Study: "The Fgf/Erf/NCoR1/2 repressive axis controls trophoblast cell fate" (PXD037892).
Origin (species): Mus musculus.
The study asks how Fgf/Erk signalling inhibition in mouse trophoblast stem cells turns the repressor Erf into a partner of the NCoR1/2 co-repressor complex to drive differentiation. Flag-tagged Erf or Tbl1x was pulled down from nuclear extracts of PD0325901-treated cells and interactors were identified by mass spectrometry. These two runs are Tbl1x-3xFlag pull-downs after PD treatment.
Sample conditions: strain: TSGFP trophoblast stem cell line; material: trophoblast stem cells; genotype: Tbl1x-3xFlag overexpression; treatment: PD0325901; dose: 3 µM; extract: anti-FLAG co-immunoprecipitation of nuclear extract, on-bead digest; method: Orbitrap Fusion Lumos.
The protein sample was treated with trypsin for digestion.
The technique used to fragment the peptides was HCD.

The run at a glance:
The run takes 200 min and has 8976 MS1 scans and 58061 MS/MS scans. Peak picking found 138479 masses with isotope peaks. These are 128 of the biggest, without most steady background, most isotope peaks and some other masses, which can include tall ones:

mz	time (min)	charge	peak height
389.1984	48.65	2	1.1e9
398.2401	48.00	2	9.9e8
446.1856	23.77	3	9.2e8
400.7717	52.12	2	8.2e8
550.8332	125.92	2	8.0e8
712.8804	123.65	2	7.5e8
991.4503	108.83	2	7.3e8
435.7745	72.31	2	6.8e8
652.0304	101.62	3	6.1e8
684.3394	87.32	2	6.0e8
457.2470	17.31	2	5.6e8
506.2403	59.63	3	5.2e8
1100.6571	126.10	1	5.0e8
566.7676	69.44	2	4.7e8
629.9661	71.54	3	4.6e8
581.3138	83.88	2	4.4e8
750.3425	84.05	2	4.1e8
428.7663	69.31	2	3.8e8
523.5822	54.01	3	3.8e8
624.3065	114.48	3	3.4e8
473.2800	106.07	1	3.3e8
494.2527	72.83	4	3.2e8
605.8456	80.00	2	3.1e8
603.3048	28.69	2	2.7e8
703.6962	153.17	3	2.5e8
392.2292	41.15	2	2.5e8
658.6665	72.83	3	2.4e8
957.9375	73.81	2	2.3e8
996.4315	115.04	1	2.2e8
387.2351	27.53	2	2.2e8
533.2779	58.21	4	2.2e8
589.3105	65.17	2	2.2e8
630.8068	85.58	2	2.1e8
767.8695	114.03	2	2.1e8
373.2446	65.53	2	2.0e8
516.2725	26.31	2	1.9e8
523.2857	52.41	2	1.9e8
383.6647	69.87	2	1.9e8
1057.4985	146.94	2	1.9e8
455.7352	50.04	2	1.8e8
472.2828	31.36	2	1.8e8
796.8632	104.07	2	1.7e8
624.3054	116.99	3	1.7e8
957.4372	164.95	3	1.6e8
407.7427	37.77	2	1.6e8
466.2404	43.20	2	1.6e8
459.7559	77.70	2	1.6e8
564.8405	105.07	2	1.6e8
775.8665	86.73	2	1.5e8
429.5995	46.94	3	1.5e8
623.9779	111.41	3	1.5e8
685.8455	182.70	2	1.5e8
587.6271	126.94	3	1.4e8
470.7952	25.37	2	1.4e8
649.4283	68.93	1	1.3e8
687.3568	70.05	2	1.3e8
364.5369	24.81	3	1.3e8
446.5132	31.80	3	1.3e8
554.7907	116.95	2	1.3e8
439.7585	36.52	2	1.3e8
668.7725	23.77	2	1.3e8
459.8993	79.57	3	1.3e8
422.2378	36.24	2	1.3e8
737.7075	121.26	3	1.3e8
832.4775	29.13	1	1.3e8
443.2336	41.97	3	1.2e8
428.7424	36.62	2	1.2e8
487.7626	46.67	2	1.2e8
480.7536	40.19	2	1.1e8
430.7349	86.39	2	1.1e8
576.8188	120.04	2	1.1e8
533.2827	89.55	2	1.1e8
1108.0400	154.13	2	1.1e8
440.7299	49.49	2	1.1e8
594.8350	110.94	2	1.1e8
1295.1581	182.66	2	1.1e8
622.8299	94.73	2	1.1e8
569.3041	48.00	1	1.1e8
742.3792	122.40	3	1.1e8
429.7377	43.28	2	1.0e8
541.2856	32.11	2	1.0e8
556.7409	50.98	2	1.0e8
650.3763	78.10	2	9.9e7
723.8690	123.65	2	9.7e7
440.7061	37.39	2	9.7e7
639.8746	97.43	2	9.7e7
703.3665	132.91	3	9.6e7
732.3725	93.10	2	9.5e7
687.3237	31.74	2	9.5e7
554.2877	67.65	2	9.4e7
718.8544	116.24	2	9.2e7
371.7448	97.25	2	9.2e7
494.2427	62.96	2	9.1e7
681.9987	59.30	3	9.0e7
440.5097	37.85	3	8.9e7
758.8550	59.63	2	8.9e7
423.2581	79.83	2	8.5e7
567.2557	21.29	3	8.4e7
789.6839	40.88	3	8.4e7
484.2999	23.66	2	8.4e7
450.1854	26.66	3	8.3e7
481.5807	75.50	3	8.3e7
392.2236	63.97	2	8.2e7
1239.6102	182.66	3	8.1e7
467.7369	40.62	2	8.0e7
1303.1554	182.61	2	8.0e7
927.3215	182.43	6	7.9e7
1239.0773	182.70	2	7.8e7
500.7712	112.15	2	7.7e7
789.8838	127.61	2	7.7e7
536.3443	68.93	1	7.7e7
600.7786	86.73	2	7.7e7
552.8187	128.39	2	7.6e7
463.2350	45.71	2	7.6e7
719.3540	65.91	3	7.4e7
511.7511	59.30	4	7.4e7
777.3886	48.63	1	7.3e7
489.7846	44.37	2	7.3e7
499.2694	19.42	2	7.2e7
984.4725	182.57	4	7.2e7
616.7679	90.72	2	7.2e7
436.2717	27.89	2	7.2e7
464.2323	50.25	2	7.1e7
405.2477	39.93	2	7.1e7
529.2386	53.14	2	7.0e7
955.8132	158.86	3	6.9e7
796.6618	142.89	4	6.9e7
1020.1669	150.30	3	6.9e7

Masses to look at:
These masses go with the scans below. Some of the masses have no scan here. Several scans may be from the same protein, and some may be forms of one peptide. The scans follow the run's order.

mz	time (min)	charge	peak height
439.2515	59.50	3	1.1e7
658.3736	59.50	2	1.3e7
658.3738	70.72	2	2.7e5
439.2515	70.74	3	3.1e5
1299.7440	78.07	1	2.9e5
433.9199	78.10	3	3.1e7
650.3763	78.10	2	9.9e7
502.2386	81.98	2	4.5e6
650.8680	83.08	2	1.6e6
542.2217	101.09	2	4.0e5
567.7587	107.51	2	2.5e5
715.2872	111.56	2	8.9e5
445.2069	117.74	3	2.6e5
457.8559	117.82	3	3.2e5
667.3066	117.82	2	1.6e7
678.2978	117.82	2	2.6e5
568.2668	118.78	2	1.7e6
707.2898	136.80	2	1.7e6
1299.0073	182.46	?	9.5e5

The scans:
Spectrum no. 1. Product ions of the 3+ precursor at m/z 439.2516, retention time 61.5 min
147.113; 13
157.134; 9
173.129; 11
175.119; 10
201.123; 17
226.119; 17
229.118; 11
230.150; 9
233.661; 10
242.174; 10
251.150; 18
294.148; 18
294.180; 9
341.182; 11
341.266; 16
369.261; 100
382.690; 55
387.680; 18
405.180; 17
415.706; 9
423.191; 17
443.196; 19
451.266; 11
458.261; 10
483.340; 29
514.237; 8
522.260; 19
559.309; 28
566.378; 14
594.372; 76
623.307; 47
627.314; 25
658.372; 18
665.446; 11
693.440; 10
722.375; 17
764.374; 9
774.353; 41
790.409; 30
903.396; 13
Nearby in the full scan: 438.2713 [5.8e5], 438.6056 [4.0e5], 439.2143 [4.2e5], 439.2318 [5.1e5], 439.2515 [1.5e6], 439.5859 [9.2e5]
Interpretation: RVIPQVTVEM[Oxidation]K
Probability: 0.99
Assigned peaks:
y(1)	147.11
internal VT-CO	173.13
internal VT	201.12
internal PQ	226.12
internal VE	229.12
y(2)-CH4SO	230.15
b(4)(2+)	233.66
y(2)	294.15
a(3)	341.27
b(3)	369.26
y(3)-H2O	405.18
y(3)	423.19
y(4)-CH4SO	458.26
y(4)	522.26
y(5)-CH4SO	559.31
a(5)	566.38
b(5)	594.37
y(5)	623.31
parent(2+)	658.37
a(6)	665.45
b(6)	693.44
y(6)	722.38

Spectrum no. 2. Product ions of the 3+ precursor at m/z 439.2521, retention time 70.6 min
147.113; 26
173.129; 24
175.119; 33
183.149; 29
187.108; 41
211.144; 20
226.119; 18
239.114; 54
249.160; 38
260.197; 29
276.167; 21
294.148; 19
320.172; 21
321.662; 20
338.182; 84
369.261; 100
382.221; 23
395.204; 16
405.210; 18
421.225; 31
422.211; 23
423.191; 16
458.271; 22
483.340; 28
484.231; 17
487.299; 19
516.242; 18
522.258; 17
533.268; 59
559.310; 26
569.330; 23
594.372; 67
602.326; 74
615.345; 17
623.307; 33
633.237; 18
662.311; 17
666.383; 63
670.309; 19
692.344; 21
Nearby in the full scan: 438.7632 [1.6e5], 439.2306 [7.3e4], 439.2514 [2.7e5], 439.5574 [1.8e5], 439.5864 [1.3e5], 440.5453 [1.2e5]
The same precursor as scan 1, but 9 min later. Recurring here: that scan's b(3), b(5), y(1), y(2), y(3), y(4) and y(5).
Interpretation: RVIPQVTVEM[Oxidation]K
Probability: 0.99
Assigned peaks:
y(1)	147.11
y(2)	294.15
b(3)	369.26
y(3)	423.19
y(4)	522.26
y(5)-CH4SO	559.31
b(5)	594.37
y(5)	623.31

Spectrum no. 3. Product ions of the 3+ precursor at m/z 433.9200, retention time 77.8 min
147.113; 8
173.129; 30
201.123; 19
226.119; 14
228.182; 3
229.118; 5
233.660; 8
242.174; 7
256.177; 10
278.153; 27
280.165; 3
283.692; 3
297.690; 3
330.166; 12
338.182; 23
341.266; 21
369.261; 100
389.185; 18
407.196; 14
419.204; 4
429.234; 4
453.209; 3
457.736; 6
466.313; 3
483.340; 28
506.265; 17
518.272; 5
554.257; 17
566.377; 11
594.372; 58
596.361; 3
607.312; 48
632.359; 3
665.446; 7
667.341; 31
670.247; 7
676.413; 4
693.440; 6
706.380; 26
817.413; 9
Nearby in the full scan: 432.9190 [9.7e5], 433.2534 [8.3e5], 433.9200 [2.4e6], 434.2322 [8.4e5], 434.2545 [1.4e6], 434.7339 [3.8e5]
Relative to scan 1, the neutral mass is about 15.99 Da lighter. The peaks in common include scan 1's b(3), b(4)(2+), b(5), b(6) and y(1). Moved by the same mass: that scan's y(2) to 278.15, y(3) to 407.20, y(4) to 506.27, y(5) to 607.31, y(6) to 706.38.
Interpretation: RVIPQVTVEMK
Probability: 0.99
Assigned peaks:
y(1)	147.11
internal VT-CO	173.13
internal VT	201.12
internal PQ	226.12
a(2)	228.18
internal VE	229.12
b(4)(2+)	233.66
b(2)	256.18
y(2)	278.15
b(5)(2+)	297.69
internal TVE	330.17
a(3)	341.27
b(3)	369.26
y(3)-H2O	389.19
y(3)	407.20
internal VTVE	429.23
y(8)-NH3(2+)	457.74
b(4)	466.31
y(4)	506.27
a(5)	566.38
b(5)	594.37
y(5)	607.31
a(6)	665.45
b(6)-NH3	676.41
b(6)	693.44
y(6)	706.38
y(7)-NH3	817.41

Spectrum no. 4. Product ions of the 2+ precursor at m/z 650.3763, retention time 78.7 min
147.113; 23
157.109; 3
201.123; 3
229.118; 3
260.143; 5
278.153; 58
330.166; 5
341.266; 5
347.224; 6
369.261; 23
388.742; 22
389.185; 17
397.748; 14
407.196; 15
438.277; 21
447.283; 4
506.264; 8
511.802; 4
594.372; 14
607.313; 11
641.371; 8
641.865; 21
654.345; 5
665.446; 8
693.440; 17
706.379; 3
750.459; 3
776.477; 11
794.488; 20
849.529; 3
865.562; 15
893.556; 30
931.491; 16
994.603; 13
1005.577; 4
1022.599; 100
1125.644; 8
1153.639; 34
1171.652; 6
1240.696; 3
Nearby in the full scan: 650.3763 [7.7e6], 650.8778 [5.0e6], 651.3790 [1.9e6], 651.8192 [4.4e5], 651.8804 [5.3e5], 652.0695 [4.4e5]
The same neutral mass as scan 3, at another charge. Shared peaks include that scan's b(5), b(6), y(1), y(2), y(3), y(4), y(5) and y(6).
Interpretation: RVIPQVTVEMK
Probability: 0.99
Assigned peaks:
y(1)	147.11
internal VT	201.12
internal VE	229.12
y(2)-H2O	260.14
y(2)	278.15
internal TVE	330.17
a(3)	341.27
b(6)(2+)	347.22
b(3)	369.26
b(7)-H2O(2+)	388.74
y(3)-H2O	389.19
b(7)(2+)	397.75
y(3)	407.20
b(8)-H2O(2+)	438.28
b(8)(2+)	447.28
y(4)	506.26
b(9)(2+)	511.80
b(5)	594.37
y(5)	607.31
parent-H2O(2+)	641.37
parent-NH3(2+)	641.87
internal PQVTVE	654.35
a(6)	665.45
b(6)	693.44
y(6)	706.38
b(7)-H2O	776.48
b(7)	794.49
a(8)	865.56
b(8)	893.56
y(8)	931.49
a(9)	994.60
b(9)-NH3	1005.58
b(9)	1022.60
a(10)	1125.64
b(10)	1153.64

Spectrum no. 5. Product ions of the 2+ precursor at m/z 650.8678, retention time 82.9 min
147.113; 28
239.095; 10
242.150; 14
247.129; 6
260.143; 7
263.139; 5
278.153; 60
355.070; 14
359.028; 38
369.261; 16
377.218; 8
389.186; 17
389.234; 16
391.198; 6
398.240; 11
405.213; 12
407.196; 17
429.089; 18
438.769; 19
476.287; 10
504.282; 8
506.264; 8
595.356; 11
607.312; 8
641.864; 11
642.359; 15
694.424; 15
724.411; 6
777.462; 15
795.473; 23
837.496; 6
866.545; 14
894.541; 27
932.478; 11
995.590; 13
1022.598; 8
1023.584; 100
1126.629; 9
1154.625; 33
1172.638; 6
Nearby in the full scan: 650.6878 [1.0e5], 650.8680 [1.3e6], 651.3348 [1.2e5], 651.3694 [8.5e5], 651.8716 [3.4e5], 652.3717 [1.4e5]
Relative to scan 3, the neutral mass is about 0.98 Da heavier. Recurring here: that scan's b(3), y(1), y(2), y(3), y(4) and y(5). Moved by the same mass: scan 3's b(5) to 595.36, b(6) to 694.42.
Interpretation: RVIPQ[Deamidated]VTVEMK
Probability: 0.98
Assigned peaks:
y(1)	147.11
y(2)-H2O	260.14
y(2)	278.15
b(3)	369.26
y(3)-H2O	389.19
b(7)-H2O(2+)	389.23
b(7)(2+)	398.24
y(3)	407.20
b(8)-H2O(2+)	438.77
y(4)	506.26
b(5)	595.36
y(5)	607.31
parent-H2O(2+)	641.86
parent-NH3(2+)	642.36
b(6)	694.42
b(7)-H2O	777.46
b(7)	795.47
a(8)	866.55
b(8)	894.54
y(8)	932.48
a(9)	995.59
b(9)	1023.58
a(10)	1126.63
b(10)	1154.63

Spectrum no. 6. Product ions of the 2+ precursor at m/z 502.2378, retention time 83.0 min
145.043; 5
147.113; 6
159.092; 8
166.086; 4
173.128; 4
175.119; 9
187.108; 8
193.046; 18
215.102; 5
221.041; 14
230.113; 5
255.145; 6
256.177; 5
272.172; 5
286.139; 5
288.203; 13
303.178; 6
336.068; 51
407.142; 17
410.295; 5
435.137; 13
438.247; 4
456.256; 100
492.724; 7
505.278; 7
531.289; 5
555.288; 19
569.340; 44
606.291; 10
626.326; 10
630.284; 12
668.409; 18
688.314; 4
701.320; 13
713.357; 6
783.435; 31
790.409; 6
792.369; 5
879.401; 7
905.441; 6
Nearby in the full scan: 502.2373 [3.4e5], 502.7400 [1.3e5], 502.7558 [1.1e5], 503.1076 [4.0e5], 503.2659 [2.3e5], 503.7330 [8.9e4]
Interpretation: C[Methylthio]ADVLPSPR
Probability: 0.99
Assigned peaks:
y(1)	175.12
internal DV-CO	187.11
a(2)	193.05
internal DV	215.10
b(2)	221.04
y(2)-NH3	255.15
y(2)	272.17
internal ADV	286.14
b(3)	336.07
a(4)	407.14
b(4)	435.14
y(4)-H2O	438.25
y(4)	456.26
y(5)	569.34
y(6)	668.41
y(7)	783.44

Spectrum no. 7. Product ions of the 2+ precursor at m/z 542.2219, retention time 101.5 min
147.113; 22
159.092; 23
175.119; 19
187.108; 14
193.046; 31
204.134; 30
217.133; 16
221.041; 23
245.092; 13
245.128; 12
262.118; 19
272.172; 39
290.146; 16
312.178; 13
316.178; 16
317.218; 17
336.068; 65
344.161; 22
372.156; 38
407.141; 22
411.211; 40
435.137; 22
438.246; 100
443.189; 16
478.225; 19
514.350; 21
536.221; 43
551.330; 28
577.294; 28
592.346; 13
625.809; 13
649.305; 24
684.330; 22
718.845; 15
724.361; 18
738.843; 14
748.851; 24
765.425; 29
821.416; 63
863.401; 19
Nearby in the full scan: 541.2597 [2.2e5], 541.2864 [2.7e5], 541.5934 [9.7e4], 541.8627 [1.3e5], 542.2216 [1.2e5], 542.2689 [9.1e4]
Compared with scan 6, this peptide measures about 79.97 Da heavier. Shared peaks include that scan's b(2), b(3), b(4), y(1) and y(2). Shifted by that mass: that scan's y(4) to 536.22, y(5) to 649.31, y(7) to 863.40.
Interpretation: C[Methylthio]ADVLPS[Phospho]PR
Probability: 0.99
Assigned peaks:
y(1)	175.12
a(2)	193.05
b(2)	221.04
y(2)	272.17
b(3)	336.07
a(4)	407.14
b(4)	435.14
y(4)-H3PO4	438.25
y(4)	536.22
y(5)-H3PO4	551.33
y(5)	649.31
y(7)-H3PO4	765.43
y(7)	863.40

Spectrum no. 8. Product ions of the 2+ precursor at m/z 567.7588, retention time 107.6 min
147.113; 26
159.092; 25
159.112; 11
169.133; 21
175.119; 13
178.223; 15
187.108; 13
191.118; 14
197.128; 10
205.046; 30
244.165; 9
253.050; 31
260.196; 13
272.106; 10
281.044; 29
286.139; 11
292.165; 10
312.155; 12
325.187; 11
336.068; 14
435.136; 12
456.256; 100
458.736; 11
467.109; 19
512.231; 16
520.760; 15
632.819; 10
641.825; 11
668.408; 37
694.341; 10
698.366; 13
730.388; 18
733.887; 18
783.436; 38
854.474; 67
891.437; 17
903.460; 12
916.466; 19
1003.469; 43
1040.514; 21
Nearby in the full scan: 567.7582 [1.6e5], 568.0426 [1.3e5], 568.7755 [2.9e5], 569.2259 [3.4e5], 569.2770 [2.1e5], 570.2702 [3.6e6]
Compared with scan 6, the neutral mass is about 131.04 Da heavier. Shared peaks include scan 6's y(1), y(4), y(6) and y(7). Moved by the same mass: that scan's b(3) to 467.11 (b(4) here).
Interpretation: MC[Methylthio]ADVLPSPR
Probability: 0.99
Assigned peaks:
y(1)	175.12
a(2)	253.05
b(2)	281.04
internal ADV	286.14
internal C[Methylthio]AD	336.07
internal C[Methylthio]ADV	435.14
y(4)	456.26
b(4)	467.11
y(6)	668.41
y(7)	783.44
y(8)	854.47
y(9)	1003.47

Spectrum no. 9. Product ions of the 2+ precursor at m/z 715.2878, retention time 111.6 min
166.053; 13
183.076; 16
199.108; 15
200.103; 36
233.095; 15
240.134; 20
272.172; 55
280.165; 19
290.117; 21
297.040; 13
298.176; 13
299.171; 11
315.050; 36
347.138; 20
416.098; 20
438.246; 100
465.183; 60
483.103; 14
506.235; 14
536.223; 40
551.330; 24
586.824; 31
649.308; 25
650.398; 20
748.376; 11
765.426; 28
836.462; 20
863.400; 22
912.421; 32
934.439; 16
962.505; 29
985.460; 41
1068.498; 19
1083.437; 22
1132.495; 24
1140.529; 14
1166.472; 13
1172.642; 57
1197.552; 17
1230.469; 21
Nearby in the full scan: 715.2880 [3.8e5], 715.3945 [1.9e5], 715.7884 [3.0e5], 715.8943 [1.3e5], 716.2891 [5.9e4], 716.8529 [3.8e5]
Compared with scan 7, the neutral mass is about 346.13 Da heavier. Recurring here: scan 7's y(2), y(4), y(5) and y(7).
Interpretation: AQM[Oxidation]C[Methylthio]ADVLPS[Phospho]PR
Probability: 0.99
Assigned peaks:
b(2)-NH3	183.08
b(2)	200.10
y(2)	272.17
internal M[Oxidation]C[Methylthio]	297.04
b(3)	347.14
y(4)-H3PO4	438.25
internal M[Oxidation]C[Methylthio]AD	483.10
y(4)	536.22
y(5)-H3PO4	551.33
y(5)	649.31
y(6)-H3PO4	650.40
y(6)	748.38
y(7)-H3PO4	765.43
y(8)-H3PO4	836.46
y(7)	863.40
y(8)	934.44
y(9)-H3PO4	985.46
y(9)	1083.44
y(10)-H3PO4	1132.50
y(10)-CH4SO	1166.47
y(10)	1230.47

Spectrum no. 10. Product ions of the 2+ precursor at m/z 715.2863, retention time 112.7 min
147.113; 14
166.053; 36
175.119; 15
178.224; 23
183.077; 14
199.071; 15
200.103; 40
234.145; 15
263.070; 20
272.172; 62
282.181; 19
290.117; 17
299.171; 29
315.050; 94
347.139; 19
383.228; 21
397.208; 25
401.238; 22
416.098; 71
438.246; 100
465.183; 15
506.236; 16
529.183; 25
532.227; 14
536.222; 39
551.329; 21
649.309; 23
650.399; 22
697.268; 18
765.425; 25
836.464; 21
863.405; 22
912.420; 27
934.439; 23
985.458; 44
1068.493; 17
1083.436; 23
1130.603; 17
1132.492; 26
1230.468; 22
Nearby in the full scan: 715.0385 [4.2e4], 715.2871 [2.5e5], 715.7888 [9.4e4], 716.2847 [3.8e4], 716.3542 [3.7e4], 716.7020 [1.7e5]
The same precursor as scan 9. Recurring here: that scan's b(3), y(2), y(4), y(5), y(7), y(8), y(9) and y(10).
Interpretation: AQM[Oxidation]C[Methylthio]ADVLPS[Phospho]PR
Probability: 0.99
Assigned peaks:
y(1)	175.12
b(2)-NH3	183.08
b(2)	200.10
y(2)	272.17
b(3)	347.14
y(4)-H3PO4	438.25
y(4)	536.22
y(5)-H3PO4	551.33
y(5)	649.31
y(6)-H3PO4	650.40
y(7)-H3PO4	765.43
y(8)-H3PO4	836.46
y(7)	863.41
y(8)	934.44
y(9)-H3PO4	985.46
y(9)	1083.44
y(10)-H3PO4	1132.49
y(10)	1230.47

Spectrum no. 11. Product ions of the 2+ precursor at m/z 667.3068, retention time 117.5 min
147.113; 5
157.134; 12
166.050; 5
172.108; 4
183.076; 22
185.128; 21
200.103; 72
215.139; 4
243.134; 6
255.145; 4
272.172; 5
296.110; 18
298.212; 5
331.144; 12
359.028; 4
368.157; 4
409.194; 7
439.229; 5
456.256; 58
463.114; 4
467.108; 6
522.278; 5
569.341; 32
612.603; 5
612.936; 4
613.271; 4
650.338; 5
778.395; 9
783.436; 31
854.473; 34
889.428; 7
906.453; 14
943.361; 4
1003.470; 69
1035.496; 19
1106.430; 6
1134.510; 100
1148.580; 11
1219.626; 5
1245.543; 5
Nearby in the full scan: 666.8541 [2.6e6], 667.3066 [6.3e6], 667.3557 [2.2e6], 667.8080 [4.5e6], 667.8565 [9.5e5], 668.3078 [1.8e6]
Compared with scan 8, the neutral mass is about 199.10 Da heavier. The peaks in common include that scan's y(4), y(7), y(8) and y(9).
Interpretation: AQMC[Methylthio]ADVLPSPR
Probability: 0.99
Assigned peaks:
a(2)	172.11
b(2)-NH3	183.08
b(2)	200.10
y(2)-NH3	255.15
y(2)	272.17
b(3)	331.14
y(4)-NH3	439.23
y(4)	456.26
b(4)-NH3	463.11
internal MC[Methylthio]AD	467.11
y(5)	569.34
y(7)	783.44
y(8)	854.47
y(9)	1003.47
y(10)	1134.51
y(11)-NH3	1245.54
Likely co-fragmented peptide: LALEQQQLIC[Methylthio]K [z=2] - y(1) 147.11, b(2) 185.13, y(2) 296.11, b(3) 298.21, y(3) 409.19, y(4) 522.28, y(5) 650.34, y(6) 778.40, y(7) 906.45, y(8) 1035.50, y(9) 1148.58

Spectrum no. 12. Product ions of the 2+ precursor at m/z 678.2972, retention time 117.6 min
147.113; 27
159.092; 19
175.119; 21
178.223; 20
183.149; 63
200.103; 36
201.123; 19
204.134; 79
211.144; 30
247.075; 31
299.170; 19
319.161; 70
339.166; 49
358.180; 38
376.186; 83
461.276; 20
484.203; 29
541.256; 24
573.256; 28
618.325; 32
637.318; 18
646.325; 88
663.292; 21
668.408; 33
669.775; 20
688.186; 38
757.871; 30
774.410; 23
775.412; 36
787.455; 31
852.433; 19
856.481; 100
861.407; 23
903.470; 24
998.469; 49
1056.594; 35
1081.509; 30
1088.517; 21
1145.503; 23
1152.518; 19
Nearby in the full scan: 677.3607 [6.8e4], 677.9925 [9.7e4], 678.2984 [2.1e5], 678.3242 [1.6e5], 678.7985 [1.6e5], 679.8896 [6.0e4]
Interpretation: no peptide assigned

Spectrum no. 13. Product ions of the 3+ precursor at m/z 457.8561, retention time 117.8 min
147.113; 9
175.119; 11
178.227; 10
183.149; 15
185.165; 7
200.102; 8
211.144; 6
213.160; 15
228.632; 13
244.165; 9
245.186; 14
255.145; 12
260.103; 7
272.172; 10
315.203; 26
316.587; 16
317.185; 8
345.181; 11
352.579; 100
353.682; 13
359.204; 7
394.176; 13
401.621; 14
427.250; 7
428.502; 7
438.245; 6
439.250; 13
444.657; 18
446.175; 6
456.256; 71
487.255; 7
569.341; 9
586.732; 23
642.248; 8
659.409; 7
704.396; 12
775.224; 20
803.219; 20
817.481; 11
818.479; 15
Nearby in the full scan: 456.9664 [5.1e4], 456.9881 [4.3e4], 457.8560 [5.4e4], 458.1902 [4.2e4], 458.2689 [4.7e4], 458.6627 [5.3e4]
Compared with scan 11, the neutral mass is about 37.95 Da heavier. Shared peaks include scan 11's b(2), y(2), y(4) and y(5).
Interpretation: AQMC[Methylthio]ADVLPSPR + a calcium ion in place of two protons (+37.947 Da) (site open)
Probability: 0.90
Assigned peaks:
y(1)	175.12
b(2)	200.10
y(4)(2+)	228.63
y(2)-NH3	255.15
y(2)	272.17
y(3)	359.20
y(4)-H2O	438.25
y(4)	456.26
y(5)	569.34
y(10)(2+)	586.73
y(11)-NH3(2+)	642.25
a(7)	775.22
b(7)	803.22

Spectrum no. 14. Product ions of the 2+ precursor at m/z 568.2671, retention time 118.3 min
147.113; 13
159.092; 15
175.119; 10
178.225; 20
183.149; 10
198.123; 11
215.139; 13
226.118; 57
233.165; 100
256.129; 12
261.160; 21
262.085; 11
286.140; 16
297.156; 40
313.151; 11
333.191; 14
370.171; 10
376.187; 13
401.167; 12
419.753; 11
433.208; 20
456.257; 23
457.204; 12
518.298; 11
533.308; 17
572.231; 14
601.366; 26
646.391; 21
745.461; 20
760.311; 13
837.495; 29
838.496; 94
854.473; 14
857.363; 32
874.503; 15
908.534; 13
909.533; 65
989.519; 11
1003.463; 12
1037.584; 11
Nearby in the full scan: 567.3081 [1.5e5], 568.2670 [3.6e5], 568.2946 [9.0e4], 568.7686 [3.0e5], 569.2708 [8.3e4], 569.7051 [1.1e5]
Interpretation: MC[Methylthio]ADVLPSPR isolated at M+1
Probability: 0.55
Assigned peaks:
y(1)	175.12
y(4)	456.26
y(8)	854.47
y(9)	1003.46

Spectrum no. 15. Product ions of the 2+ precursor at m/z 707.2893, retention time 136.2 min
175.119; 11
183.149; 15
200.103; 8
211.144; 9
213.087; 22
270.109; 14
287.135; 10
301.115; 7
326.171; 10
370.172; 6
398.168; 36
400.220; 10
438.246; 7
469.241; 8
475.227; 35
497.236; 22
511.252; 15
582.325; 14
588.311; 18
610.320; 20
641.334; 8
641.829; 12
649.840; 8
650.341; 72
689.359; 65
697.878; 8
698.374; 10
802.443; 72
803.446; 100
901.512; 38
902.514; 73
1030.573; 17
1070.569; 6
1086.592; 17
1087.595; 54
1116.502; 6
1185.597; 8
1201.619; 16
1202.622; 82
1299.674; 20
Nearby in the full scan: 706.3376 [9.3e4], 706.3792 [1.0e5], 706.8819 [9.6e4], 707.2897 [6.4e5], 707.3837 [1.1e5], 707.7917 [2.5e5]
Interpretation: no peptide assigned

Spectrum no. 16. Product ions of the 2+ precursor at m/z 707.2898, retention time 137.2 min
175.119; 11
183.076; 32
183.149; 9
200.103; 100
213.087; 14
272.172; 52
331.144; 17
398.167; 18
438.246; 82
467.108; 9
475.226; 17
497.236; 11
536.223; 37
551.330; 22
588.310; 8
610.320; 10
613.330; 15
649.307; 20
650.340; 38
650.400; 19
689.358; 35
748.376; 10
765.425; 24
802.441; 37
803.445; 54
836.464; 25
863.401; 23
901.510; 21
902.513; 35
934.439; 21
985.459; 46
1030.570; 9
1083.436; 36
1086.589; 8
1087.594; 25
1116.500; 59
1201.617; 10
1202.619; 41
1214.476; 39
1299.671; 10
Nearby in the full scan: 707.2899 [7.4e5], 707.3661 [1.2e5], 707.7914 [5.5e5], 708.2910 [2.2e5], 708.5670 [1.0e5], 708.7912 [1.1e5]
Relative to scan 10, this peptide measures about 15.99 Da lighter. The peaks in common include scan 10's b(2), y(1), y(2), y(4), y(5), y(7), y(8) and y(9). Shifted by that mass: scan 10's b(3) to 331.14, y(10) to 1214.48.
Interpretation: AQMC[Methylthio]ADVLPS[Phospho]PR
Probability: 0.99
Assigned peaks:
y(1)	175.12
b(2)-NH3	183.08
b(2)	200.10
y(2)	272.17
b(3)	331.14
y(4)-H3PO4	438.25
internal MC[Methylthio]AD	467.11
y(4)	536.22
y(5)-H3PO4	551.33
y(5)	649.31
y(6)-H3PO4	650.40
y(6)	748.38
y(7)-H3PO4	765.43
y(8)-H3PO4	836.46
y(7)	863.40
y(8)	934.44
y(9)-H3PO4	985.46
y(9)	1083.44
y(10)-H3PO4	1116.50
y(10)	1214.48

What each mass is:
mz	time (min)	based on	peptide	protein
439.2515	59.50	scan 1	RVIPQVTVEM[Oxidation]K	Top2a
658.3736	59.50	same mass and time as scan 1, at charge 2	RVIPQVTVEM[Oxidation]K	Top2a
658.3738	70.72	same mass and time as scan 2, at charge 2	RVIPQVTVEM[Oxidation]K	Top2a
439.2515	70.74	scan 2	RVIPQVTVEM[Oxidation]K	Top2a
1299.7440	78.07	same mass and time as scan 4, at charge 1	RVIPQVTVEMK	Top2a
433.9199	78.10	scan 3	RVIPQVTVEMK	Top2a
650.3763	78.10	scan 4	RVIPQVTVEMK	Top2a
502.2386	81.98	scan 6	C[Methylthio]ADVLPSPR	Top2a
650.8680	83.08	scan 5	RVIPQ[Deamidated]VTVEMK	Top2a
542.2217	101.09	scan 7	C[Methylthio]ADVLPS[Phospho]PR	Top2a
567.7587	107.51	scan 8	MC[Methylthio]ADVLPSPR	Top2a
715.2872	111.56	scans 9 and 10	AQM[Oxidation]C[Methylthio]ADVLPS[Phospho]PR	Top2a
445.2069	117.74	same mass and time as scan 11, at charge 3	AQMC[Methylthio]ADVLPSPR	Top2a
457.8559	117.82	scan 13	AQMC[Methylthio]ADVLPSPR plus a calcium ion in place of two protons (+37.947 Da), site not determined	Top2a
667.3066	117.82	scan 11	AQMC[Methylthio]ADVLPSPR	Top2a
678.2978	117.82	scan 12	unlabelled	-
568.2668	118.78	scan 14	MC[Methylthio]ADVLPSPR isolated at M+1 (uncertain)	Top2a, if the peptide is right
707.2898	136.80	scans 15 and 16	AQMC[Methylthio]ADVLPS[Phospho]PR	Top2a
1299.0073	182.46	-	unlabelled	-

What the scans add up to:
- Scans 1, 2, 3, 4, 5, 6, 7, 8, 9, 10, 11, 13 and 16: 4 peptides of DNA topoisomerase 2-alpha (Top2a, Q01320). These scans cover residues 1202-1213 and 1216-1226 of its 1528 residues. Scan 14 may belong here too.